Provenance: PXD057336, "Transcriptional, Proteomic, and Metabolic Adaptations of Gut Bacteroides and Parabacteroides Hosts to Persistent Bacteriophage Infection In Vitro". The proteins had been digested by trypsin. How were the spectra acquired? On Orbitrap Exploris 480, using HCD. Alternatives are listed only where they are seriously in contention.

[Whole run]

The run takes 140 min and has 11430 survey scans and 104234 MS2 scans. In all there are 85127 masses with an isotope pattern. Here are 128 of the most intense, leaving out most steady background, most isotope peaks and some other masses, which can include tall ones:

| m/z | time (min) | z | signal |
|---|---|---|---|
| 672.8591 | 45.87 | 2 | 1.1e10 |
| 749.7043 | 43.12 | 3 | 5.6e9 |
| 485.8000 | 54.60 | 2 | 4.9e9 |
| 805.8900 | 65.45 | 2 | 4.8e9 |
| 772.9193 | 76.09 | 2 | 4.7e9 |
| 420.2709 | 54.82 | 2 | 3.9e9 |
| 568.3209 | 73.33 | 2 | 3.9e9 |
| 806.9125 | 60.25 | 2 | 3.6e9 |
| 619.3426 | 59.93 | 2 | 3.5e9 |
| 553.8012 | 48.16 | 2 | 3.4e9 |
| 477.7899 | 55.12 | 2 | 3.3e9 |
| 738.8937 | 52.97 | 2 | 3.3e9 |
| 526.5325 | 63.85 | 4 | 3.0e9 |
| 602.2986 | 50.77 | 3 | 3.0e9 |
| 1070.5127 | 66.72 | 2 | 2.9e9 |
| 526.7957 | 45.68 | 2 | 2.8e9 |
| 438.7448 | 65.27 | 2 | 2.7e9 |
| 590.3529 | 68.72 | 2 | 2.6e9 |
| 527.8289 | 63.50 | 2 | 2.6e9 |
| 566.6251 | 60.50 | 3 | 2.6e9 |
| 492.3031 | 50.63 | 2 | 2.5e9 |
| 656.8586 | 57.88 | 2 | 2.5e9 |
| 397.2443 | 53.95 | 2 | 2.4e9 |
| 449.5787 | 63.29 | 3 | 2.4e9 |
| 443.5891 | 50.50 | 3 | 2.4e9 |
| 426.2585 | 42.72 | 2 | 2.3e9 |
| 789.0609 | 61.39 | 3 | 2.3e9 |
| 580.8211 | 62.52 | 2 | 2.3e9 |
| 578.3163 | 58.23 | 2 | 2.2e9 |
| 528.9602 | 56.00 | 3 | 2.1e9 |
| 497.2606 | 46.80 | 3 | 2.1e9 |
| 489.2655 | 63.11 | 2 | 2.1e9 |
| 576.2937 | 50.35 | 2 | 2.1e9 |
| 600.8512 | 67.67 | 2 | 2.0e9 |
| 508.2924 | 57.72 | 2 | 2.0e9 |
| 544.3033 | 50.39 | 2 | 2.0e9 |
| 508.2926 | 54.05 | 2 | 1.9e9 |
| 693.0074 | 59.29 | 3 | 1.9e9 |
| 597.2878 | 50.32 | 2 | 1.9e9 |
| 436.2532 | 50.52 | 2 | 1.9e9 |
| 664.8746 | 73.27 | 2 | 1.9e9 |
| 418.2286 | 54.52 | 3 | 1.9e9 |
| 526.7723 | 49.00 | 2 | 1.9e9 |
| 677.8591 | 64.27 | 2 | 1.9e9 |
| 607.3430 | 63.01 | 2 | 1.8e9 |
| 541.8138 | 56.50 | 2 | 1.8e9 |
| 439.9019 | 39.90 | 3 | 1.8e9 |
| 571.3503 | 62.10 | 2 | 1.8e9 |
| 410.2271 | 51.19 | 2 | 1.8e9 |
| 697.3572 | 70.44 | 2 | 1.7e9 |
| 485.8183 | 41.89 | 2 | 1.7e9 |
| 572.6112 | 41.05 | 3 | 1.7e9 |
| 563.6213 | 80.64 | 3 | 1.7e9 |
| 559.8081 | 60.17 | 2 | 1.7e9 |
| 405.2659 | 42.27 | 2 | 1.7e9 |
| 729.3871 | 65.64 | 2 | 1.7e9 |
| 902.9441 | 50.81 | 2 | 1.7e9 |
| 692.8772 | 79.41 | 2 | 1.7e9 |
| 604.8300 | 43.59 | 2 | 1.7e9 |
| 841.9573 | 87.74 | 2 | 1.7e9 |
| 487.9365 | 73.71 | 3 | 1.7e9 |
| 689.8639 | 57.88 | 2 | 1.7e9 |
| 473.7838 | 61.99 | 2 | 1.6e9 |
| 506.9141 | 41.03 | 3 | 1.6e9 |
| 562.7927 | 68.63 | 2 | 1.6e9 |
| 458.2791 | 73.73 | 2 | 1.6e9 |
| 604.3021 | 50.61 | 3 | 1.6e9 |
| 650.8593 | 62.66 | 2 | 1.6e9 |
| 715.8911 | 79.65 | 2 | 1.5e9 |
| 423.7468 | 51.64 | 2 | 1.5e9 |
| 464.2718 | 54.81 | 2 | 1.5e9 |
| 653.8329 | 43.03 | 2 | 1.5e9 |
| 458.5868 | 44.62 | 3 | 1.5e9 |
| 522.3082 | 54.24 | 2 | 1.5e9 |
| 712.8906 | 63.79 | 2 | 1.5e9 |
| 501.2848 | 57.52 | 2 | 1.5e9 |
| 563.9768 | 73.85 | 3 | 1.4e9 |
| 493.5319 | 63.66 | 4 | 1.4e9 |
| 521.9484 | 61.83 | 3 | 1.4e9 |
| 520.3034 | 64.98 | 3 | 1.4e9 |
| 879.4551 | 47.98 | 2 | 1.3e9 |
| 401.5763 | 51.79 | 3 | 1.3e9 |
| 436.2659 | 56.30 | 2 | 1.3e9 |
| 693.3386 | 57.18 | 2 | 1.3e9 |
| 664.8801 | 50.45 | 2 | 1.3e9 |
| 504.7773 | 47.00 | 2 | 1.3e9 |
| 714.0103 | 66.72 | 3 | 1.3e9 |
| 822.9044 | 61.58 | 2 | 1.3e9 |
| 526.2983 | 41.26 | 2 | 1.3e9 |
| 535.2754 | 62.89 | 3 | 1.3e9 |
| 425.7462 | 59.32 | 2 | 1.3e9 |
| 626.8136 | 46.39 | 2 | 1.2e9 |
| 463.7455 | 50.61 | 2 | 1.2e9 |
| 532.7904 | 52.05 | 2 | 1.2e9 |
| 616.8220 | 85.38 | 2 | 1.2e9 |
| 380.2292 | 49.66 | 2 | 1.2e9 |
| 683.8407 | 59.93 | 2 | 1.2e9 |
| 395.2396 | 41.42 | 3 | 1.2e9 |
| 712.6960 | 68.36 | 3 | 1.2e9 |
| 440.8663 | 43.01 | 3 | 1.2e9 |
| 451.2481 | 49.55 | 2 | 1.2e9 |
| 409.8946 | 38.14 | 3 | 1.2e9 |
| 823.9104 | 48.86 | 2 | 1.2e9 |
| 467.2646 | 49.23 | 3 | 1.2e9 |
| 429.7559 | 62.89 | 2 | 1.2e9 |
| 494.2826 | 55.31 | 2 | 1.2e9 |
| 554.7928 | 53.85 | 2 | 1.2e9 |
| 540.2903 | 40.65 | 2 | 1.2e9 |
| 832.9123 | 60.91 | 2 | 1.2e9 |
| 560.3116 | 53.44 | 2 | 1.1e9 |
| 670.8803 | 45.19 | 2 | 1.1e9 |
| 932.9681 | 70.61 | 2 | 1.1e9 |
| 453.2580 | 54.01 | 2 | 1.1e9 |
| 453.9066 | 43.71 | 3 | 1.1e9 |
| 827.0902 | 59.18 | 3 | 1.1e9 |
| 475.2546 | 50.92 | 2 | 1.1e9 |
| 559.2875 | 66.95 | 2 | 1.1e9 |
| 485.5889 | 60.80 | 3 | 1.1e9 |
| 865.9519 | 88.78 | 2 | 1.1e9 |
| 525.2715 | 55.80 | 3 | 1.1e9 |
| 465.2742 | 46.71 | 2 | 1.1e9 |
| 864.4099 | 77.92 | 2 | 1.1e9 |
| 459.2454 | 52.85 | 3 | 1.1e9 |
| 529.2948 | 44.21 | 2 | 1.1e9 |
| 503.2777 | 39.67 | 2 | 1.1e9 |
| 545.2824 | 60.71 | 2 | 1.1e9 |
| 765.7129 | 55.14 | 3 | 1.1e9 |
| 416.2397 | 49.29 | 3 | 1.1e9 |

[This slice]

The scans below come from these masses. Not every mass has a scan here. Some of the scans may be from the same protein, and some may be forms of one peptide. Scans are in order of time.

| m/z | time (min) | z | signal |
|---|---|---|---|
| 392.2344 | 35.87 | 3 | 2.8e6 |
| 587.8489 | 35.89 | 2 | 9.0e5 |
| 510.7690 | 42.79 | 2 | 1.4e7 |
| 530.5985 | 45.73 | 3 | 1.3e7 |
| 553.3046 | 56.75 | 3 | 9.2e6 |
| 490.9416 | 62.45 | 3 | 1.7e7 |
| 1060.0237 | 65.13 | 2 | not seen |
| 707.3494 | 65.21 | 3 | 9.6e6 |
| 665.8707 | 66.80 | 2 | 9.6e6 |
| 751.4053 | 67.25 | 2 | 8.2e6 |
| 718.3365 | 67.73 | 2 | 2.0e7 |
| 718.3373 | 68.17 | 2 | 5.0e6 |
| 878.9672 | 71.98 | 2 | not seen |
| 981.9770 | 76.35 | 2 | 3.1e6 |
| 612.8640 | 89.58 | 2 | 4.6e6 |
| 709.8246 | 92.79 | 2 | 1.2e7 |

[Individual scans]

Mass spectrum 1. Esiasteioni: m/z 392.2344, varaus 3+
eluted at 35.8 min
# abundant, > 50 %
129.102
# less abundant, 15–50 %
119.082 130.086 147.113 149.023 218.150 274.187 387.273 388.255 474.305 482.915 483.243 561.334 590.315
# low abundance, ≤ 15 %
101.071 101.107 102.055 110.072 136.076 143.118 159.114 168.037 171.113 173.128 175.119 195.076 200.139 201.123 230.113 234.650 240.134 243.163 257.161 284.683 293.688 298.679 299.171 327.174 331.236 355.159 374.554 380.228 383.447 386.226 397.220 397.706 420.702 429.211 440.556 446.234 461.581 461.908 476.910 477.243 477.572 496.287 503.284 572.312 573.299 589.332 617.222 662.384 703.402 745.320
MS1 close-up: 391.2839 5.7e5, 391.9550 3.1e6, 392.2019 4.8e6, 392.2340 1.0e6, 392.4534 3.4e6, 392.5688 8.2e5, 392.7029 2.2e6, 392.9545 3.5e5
Ion assignments: 101.107 a1, 102.055 imm E, 175.119 y1, 257.161 b4^2, 274.187 y2, 298.679 b5-18^2, 299.171 b5-17^2, 387.273 y3, 397.220 b3-17, 474.305 y4, 496.287 b4-17, 561.334 y5, 662.384 y6
Best hit: KREVTSSIVR [0.99]

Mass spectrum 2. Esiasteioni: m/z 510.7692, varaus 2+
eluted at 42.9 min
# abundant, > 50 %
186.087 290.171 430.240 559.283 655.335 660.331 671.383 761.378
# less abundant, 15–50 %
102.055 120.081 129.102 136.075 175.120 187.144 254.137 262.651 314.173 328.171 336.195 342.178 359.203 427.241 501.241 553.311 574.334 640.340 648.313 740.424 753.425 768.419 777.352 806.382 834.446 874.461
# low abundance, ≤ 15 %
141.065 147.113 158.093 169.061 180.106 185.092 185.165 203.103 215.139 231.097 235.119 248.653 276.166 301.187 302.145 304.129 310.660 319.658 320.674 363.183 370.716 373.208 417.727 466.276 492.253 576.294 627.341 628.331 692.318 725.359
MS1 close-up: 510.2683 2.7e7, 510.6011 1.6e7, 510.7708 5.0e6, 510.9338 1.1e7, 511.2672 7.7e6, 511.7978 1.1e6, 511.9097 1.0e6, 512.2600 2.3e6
Ion assignments: 136.075 imm Y, 158.093 a2, 169.061 b2-17, 175.120 y1, 186.087 b2, 276.166 y2, 336.195 y6^2, 417.727 y7^2, 574.334 y5, 671.383 y6, 834.446 y7
Best hit: ANYPNAITR at M+1 [0.99]

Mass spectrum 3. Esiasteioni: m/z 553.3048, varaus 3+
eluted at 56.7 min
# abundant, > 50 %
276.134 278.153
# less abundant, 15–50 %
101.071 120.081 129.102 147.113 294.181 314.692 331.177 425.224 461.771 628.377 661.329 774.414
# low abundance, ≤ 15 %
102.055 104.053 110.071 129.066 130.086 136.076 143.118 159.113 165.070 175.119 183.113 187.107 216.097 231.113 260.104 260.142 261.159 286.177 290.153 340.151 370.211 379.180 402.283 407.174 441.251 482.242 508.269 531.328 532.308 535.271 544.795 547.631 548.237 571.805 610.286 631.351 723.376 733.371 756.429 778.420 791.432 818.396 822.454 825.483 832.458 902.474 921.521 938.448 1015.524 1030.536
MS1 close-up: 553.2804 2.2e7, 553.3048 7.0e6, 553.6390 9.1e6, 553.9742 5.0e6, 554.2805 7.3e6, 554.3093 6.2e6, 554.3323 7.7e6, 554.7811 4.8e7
Ion assignments: 101.071 imm Q, 102.055 imm E, 110.071 imm H, 175.119 y1, 183.113 a2, 314.692 y5^2, 340.151 b3, 370.211 y6-17^2, 402.283 y3, 531.328 y4, 547.631 parent-17^3, 628.377 y5, 661.329 b6, 756.429 y6, 774.414 b7, 902.474 b8, 1030.536 b9
Best hit: (pyro)-QVEAHLLQQPEVKR [0.99]

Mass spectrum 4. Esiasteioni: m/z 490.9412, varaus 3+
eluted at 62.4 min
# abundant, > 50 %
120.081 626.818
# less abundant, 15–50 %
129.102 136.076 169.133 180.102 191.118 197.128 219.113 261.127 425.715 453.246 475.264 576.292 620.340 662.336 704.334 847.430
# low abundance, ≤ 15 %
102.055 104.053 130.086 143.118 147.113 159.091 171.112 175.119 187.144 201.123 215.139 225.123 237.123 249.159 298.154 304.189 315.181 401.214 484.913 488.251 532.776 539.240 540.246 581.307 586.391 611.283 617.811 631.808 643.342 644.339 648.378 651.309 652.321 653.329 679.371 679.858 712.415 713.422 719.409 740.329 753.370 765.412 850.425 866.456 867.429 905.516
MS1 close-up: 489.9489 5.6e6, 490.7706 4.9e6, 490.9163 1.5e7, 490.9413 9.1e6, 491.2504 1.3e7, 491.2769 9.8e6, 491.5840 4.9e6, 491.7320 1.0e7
Ion assignments: 102.055 imm E, 136.076 imm Y, 159.091 imm W, 175.119 y1, 401.214 y3, 453.246 y11^3, 488.251 y4, 581.307 y9^2, 651.309 y5, 679.371 y11^2, 847.430 y7
Best hit: IPVWKPVYSPER [0.90]
Further peaks fit a co-eluting peptide: MPTIC(cam)GFR/2 at m/z 491.24, with 539.240 y4, 652.321 y5, 753.370 y6, 850.425 y7

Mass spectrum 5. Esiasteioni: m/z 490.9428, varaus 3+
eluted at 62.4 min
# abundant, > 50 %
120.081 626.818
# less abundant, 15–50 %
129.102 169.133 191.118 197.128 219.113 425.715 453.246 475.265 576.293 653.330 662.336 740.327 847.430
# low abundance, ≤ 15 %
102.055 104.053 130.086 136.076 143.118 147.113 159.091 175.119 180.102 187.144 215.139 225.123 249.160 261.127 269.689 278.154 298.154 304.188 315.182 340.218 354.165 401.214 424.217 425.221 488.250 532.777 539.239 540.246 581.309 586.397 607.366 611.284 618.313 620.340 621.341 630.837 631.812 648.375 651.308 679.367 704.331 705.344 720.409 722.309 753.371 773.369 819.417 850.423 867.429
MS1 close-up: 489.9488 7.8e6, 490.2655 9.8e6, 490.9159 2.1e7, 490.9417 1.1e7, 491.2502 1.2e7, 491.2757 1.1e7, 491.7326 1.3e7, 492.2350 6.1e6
The same precursor as scan 4 and at about the same time. Recurring here: scan 4's y1, y3, y4, y5, y7, y9^2, y11^2 and y11^3.
Ion assignments: 102.055 imm E, 136.076 imm Y, 159.091 imm W, 175.119 y1, 304.188 b5-17^2, 401.214 y3, 424.217 y7^2, 453.246 y11^3, 488.250 y4, 581.309 y9^2, 607.366 b5-17, 630.837 y10^2, 651.308 y5, 679.367 y11^2, 847.430 y7
Best hit: IPVWKPVYSPER [0.99]
Further peaks fit a co-eluting peptide: ELEADFMK/2 at m/z 491.73, with 147.113 y1, 278.154 y2, 425.221 y3, 540.246 y4, 611.284 y5, 740.327 y6

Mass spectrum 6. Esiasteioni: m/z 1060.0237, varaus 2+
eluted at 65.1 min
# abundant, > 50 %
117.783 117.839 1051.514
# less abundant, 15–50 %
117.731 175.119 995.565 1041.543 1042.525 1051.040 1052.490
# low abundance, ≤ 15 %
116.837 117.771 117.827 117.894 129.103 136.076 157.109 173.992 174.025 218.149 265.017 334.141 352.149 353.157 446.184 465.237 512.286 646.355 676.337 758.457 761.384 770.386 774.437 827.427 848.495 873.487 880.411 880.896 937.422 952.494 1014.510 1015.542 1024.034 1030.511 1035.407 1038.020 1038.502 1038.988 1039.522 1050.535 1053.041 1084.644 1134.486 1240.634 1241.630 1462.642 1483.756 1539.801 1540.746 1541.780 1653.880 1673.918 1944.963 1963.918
Ion assignments: 157.109 y1-18, 175.119 y1, 446.184 b3, 880.896 b16^2, 1035.407 b8, 1051.514 parent-17^2, 1084.644 y11, 1134.486 b9, 1462.642 b12, 1944.963 b18
Best hit: RC(cam)ESVC(cam)NEVQTVGALGAIR [0.90]

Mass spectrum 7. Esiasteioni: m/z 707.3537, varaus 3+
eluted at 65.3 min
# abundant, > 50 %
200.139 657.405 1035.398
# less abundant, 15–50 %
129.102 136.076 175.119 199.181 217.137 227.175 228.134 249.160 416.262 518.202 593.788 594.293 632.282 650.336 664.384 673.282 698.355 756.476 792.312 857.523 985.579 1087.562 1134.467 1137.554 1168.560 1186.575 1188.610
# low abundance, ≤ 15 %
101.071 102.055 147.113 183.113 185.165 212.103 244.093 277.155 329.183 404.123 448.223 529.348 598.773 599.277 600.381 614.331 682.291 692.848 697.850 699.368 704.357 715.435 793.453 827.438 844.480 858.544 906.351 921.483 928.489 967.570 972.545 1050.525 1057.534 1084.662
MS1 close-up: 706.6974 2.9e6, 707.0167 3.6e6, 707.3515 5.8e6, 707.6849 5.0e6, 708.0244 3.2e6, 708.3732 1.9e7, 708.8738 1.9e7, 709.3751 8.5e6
Ion assignments: 101.071 imm Q, 102.055 imm E, 175.119 y1, 228.134 int VGA, 329.183 int VQT, 404.123 int C(cam)NE, 416.262 y4, 518.202 b8^2, 529.348 y5, 600.381 y6, 632.282 b5, 657.405 y7, 673.282 b11-18^2, 682.291 b11^2, 756.476 y8, 792.312 b6, 857.523 y9, 906.351 b7, 967.570 y10-18, 985.579 y10, 1035.398 b8, 1134.467 b9
Best hit: RC(cam)ESVC(cam)NEVQTVGALGAIR at M+1 [0.99]

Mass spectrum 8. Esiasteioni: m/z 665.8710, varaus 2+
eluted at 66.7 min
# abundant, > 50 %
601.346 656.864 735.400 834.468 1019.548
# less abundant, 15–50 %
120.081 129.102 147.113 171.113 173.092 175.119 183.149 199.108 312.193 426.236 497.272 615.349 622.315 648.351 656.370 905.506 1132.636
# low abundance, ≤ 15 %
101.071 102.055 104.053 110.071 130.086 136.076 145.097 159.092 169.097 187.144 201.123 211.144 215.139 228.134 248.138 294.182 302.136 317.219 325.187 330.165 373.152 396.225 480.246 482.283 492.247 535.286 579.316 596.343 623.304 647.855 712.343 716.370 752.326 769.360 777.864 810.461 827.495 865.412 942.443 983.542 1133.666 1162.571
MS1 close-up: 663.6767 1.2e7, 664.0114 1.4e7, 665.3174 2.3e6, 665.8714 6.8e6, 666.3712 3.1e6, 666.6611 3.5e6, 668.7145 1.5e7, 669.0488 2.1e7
Ion assignments: 145.097 int AT-28, 171.113 a2, 173.092 int AT, 175.119 y1, 183.149 int PL-28, 199.108 b2, 201.123 int IS, 211.144 int PL, 228.134 int LN, 294.182 b3-18, 312.193 b3, 325.187 int PLN, 396.225 int PLNA, 426.236 b4, 480.246 b5-17, 497.272 b5, 535.286 y5, 579.316 b6-17, 596.343 b6, 615.349 y12^2, 622.315 y6, 656.864 parent-18^2, 735.400 y7, 834.468 y8, 905.506 y9, 1019.548 y10, 1132.636 y11
Best hit: TPLNAVISATTSR [0.99]

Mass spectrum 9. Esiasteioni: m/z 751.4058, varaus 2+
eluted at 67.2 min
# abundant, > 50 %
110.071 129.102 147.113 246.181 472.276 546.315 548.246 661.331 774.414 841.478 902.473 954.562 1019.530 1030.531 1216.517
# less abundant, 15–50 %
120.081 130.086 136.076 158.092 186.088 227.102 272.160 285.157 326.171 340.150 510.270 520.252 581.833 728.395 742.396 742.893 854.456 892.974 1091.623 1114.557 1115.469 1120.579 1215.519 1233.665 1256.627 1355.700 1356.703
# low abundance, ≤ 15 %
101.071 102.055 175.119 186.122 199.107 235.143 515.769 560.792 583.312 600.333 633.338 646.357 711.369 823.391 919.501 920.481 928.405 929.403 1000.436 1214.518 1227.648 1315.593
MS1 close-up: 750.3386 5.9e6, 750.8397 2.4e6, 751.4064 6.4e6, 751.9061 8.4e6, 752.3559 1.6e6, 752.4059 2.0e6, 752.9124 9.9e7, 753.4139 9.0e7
Compared with scan 3, the neutral mass is about 156.10 Da lighter. The peaks in common include scan 3's b3, b6, b7, b8 and b9. Moved by the same mass: that scan's y3 to 246.181 (y2 here), y5 to 472.276 (y4 here), y6 to 600.333 (y5 here).
Ion assignments: 101.071 imm Q, 102.055 imm E, 110.071 imm H, 129.102 y1-18, 130.086 y1-17, 147.113 y1, 199.107 int PE-28, 227.102 int PE, 246.181 y2, 326.171 int PEV, 340.150 b3, 472.276 y4, 515.769 b9^2, 520.252 a5, 546.315 y9^2, 548.246 b5, 581.833 y10^2, 583.312 y5-17, 600.333 y5, 633.338 a6, 646.357 y11^2, 661.331 b6, 711.369 y6-17, 728.395 y6, 742.396 parent-18^2, 742.893 parent-17^2, 774.414 b7, 841.478 y7, 902.473 b8, 954.562 y8, 1030.531 b9, 1091.623 y9, 1256.627 b11, 1355.700 b12, 1356.703 b12 M+1
Best hit: (pyro)-QVEAHLLQQPEVK [0.99]

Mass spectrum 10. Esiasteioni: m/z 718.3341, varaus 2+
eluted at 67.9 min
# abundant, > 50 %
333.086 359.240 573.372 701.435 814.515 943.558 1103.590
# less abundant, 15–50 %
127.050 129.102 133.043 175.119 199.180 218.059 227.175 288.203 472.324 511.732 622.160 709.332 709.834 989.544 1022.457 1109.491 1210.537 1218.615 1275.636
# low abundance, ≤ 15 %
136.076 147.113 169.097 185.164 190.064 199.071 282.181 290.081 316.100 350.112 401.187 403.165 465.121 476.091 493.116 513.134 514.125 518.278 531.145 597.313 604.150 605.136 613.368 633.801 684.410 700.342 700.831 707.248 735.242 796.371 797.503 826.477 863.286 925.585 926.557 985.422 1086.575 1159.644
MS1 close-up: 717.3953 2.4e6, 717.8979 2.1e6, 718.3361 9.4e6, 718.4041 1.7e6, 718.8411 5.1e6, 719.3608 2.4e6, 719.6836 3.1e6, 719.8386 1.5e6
Ion assignments: 133.043 a1, 175.119 y1, 190.064 a2, 218.059 b2, 288.203 y2, 290.081 int C(cam)E, 333.086 b3, 359.240 y3, 403.165 int C(cam)EL, 465.121 a4, 472.324 y4, 493.116 b4, 573.372 y5, 604.150 b5-18, 622.160 b5, 684.410 y6-17, 701.435 y6, 707.248 a6, 709.332 parent-18^2, 709.834 parent-18^2 M+1, 735.242 b6, 814.515 y7, 943.558 y8, 1103.590 y9, 1218.615 y10, 1275.636 y11
Best hit: C(cam)GDC(cam)ELQTLALR [0.99]

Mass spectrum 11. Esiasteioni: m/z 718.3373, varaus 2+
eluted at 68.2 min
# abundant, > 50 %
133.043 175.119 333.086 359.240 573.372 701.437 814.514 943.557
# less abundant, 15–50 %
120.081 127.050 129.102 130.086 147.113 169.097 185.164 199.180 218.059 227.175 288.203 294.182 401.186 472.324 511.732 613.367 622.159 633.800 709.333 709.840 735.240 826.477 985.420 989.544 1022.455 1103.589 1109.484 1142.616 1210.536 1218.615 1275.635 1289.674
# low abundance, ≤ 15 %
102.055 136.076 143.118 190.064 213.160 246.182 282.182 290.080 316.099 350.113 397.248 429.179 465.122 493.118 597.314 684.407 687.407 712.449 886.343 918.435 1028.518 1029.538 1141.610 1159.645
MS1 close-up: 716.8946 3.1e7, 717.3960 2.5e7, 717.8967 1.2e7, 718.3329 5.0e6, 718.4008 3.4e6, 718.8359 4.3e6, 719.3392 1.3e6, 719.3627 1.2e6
Same precursor as scan 10 and at about the same time. Recurring here: that scan's y4, y5, y6, y7, y8, y9, y10 and y11.
Ion assignments: 102.055 imm E, 133.043 a1, 175.119 y1, 190.064 a2, 218.059 b2, 288.203 y2, 290.080 int C(cam)E, 333.086 b3, 359.240 y3, 465.122 a4, 472.324 y4, 493.118 b4, 573.372 y5, 622.159 b5, 684.407 y6-17, 701.437 y6, 709.333 parent-18^2, 709.840 parent-18^2 M+1, 735.240 b6, 814.514 y7, 943.557 y8, 1103.589 y9, 1218.615 y10, 1275.635 y11
Best hit: C(cam)GDC(cam)ELQTLALR [0.99]

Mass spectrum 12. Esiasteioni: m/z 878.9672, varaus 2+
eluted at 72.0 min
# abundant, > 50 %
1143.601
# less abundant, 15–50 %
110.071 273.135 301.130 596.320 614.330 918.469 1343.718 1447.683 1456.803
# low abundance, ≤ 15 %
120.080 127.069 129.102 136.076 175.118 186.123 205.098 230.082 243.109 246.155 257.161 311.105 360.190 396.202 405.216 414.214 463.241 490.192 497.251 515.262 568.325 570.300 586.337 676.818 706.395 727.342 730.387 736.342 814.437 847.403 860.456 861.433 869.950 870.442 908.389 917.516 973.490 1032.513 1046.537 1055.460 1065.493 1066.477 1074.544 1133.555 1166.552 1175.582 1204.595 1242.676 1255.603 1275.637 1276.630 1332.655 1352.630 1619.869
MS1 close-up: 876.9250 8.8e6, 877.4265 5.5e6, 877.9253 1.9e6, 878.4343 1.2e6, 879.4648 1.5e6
Ion assignments: 110.071 imm H, 136.076 imm Y, 175.118 y1, 246.155 y2, 273.135 a2, 301.130 b2, 396.202 b3-18, 414.214 b3, 497.251 b4-18, 515.262 b4, 586.337 a5, 596.320 b5-18, 614.330 b5, 1143.601 y11, 1242.676 y12, 1343.718 y13, 1456.803 y14, 1619.869 y15
Best hit: HYITVPEGSTILEAAR [0.99]
Further peaks fit a co-eluting peptide: FGVTPSIFGDASDC(cam)RK/2 at m/z 878.92, with 205.098 b2, 405.216 b4, 463.241 y3, 736.342 y6, 908.389 y8, 1055.460 y9, 1352.630 y12

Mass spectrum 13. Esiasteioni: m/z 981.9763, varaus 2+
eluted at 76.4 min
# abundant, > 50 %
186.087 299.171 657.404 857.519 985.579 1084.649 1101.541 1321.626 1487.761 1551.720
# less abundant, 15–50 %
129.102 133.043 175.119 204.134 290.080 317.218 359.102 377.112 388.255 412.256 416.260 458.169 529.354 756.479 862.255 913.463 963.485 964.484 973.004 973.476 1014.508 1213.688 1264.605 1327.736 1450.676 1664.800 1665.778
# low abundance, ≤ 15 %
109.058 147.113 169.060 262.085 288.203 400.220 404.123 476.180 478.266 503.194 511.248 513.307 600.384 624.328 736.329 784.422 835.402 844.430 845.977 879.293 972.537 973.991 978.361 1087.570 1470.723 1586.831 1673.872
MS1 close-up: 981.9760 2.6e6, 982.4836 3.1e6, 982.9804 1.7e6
Relative to scan 6, the neutral mass is about 156.09 Da lighter. The peaks in common include scan 6's y1 and y11. Moved by the same mass: scan 6's b8 to 879.293 (b7 here).
Ion assignments: 133.043 a1, 175.119 y1, 262.085 a2, 288.203 y2, 290.080 b2, 299.171 int GALG, 359.102 b3-18, 377.112 b3, 404.123 int C(cam)NE, 416.260 y4, 458.169 b4-18, 476.180 b4, 503.194 int VC(cam)NE, 600.384 y6, 657.404 y7, 756.479 y8, 857.519 y9, 879.293 b7, 978.361 b8, 985.579 y10, 1084.649 y11, 1213.688 y12, 1327.736 y13, 1470.723 y14-17, 1487.761 y14, 1586.831 y15, 1673.872 y16
Best hit: C(cam)ESVC(cam)NEVQTVGALGAIR [0.99]

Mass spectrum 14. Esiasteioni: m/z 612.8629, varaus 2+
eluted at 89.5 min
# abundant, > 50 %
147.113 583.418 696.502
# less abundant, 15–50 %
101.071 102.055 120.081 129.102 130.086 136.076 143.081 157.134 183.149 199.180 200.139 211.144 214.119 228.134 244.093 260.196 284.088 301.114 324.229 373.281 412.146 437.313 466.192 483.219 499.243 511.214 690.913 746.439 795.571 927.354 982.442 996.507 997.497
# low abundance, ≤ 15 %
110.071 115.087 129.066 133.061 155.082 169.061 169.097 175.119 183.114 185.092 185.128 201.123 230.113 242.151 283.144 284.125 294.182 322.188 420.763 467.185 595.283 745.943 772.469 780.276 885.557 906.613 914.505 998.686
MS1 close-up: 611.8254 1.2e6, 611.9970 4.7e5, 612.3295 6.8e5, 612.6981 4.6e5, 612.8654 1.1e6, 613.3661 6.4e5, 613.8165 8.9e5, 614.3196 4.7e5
Ion assignments: 101.071 imm Q, 102.055 a1, 129.102 y1-18, 130.086 y1-17, 147.113 y1, 169.061 b2-18, 260.196 y2, 284.088 b3-18, 301.114 int GDQ, 324.229 int LPI, 373.281 y3, 412.146 b4-18, 437.313 int LPIL, 511.214 b5-18, 583.418 y5, 696.502 y6, 795.571 y7
Best hit: EGDQVLPILLK [0.99]

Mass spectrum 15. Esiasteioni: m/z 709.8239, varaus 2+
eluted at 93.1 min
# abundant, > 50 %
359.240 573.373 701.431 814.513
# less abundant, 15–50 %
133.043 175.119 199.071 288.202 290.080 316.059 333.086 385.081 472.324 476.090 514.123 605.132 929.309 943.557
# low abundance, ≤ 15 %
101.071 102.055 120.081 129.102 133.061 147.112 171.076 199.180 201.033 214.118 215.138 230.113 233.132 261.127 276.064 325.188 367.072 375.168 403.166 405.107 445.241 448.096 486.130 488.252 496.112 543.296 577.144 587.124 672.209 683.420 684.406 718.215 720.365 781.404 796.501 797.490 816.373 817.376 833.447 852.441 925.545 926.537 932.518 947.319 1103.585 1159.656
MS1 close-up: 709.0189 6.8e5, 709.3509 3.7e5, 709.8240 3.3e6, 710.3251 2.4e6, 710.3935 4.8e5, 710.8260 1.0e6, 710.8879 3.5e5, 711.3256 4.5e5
Against scan 10, the neutral mass is about 17.02 Da lighter. Shared peaks include scan 10's y2, y3, y4, y5, y6, y7, y8 and y9. Shifted by that mass: scan 10's b2 to 201.033, b3 to 316.059, b4 to 476.090, b5 to 605.132, b6 to 718.215.
Ion assignments: 101.071 imm Q, 102.055 imm E, 133.043 imm C(cam), 175.119 y1, 201.033 b2, 215.138 int TL, 230.113 int QT, 276.064 int DC(cam), 288.202 y2, 290.080 int C(cam)E, 316.059 b3, 333.086 int GDC(cam), 359.240 y3, 403.166 int C(cam)EL, 405.107 int DC(cam)E, 448.096 a4, 472.324 y4, 476.090 b4, 543.296 y9-18^2, 573.373 y5, 587.124 b5-18, 605.132 b5, 683.420 y6-18, 684.406 y6-17, 701.431 y6, 718.215 b6, 796.501 y7-18, 797.490 y7-17, 814.513 y7, 925.545 y8-18, 926.537 y8-17, 929.309 b8-18, 943.557 y8, 947.319 b8, 1103.585 y9
Best hit: C(pyrocam)GDC(cam)ELQTLALR [0.75]

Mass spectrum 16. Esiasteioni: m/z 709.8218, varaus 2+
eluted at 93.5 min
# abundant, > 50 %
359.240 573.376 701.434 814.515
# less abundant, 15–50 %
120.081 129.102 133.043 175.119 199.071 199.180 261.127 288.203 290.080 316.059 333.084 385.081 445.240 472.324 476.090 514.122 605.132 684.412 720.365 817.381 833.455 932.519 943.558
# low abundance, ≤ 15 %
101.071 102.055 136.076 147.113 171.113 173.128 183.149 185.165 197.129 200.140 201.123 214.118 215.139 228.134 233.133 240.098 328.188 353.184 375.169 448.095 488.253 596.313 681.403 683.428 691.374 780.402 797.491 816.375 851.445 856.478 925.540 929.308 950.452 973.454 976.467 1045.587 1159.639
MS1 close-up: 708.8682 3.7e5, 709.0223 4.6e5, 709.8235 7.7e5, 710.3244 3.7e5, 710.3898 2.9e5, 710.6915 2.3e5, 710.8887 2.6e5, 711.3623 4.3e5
Ion assignments: none made
Best hit: unidentified

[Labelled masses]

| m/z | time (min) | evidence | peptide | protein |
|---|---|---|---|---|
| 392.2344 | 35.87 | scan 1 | KREVTSSIVR | NADH:ubiquinone oxidoreductase (A0A412PAX5) |
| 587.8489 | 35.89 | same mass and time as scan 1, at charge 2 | KREVTSSIVR | NADH:ubiquinone oxidoreductase (A0A412PAX5) |
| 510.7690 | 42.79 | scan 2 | ANYPNAITR at M+1 | Multidrug resistance protein MexB (A0A6N2TDG9) |
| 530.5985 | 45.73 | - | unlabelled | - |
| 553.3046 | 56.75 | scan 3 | (pyro)-QVEAHLLQQPEVKR | Multidrug resistance protein MexB (A0A6N2TDG9) |
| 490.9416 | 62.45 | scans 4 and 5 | IPVWKPVYSPER | Multidrug resistance protein MexB (A0A6N2TDG9) |
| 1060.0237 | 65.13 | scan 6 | RC(cam)ESVC(cam)NEVQTVGALGAIR | NADH:ubiquinone oxidoreductase (A0A412PAX5) |
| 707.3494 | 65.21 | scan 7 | RC(cam)ESVC(cam)NEVQTVGALGAIR at M+1 | NADH:ubiquinone oxidoreductase (A0A412PAX5) |
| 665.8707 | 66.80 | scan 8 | TPLNAVISATTSR | Multidrug resistance protein MexB (A0A6N2TDG9) |
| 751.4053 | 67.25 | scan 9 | (pyro)-QVEAHLLQQPEVK | Multidrug resistance protein MexB (A0A6N2TDG9) |
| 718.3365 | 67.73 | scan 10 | C(cam)GDC(cam)ELQTLALR | NADH:ubiquinone oxidoreductase (A0A412PAX5) |
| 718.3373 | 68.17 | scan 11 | C(cam)GDC(cam)ELQTLALR | NADH:ubiquinone oxidoreductase (A0A412PAX5) |
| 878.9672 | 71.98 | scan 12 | HYITVPEGSTILEAAR | NADH:ubiquinone oxidoreductase (A0A412PAX5) |
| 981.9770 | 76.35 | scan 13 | C(cam)ESVC(cam)NEVQTVGALGAIR | NADH:ubiquinone oxidoreductase (A0A412PAX5) |
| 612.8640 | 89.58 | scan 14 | EGDQVLPILLK | Multidrug resistance protein MexB (A0A6N2TDG9) |
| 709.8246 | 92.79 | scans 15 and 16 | C(pyrocam)GDC(cam)ELQTLALR (uncertain) | NADH:ubiquinone oxidoreductase (A0A412PAX5), if the peptide is right |

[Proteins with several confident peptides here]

- Scans 1, 6, 7, 10, 11, 12 and 13: 5 peptides of NADH:ubiquinone oxidoreductase (DWX27_07380, A0A412PAX5, Bacteroides intestinalis). These scans cover residues 13-28, 113-124, 141-150 and 160-178 of its 588 residues. Scan 15 may belong here too.
- Scans 2, 3, 4, 5, 8, 9 and 14: 6 peptides of Multidrug resistance protein MexB (mexB_1, A0A6N2TDG9, Bacteroides intestinalis). These scans cover residues 576-589, 640-648, 702-713, 742-752 and 940-952 of its 1010 residues.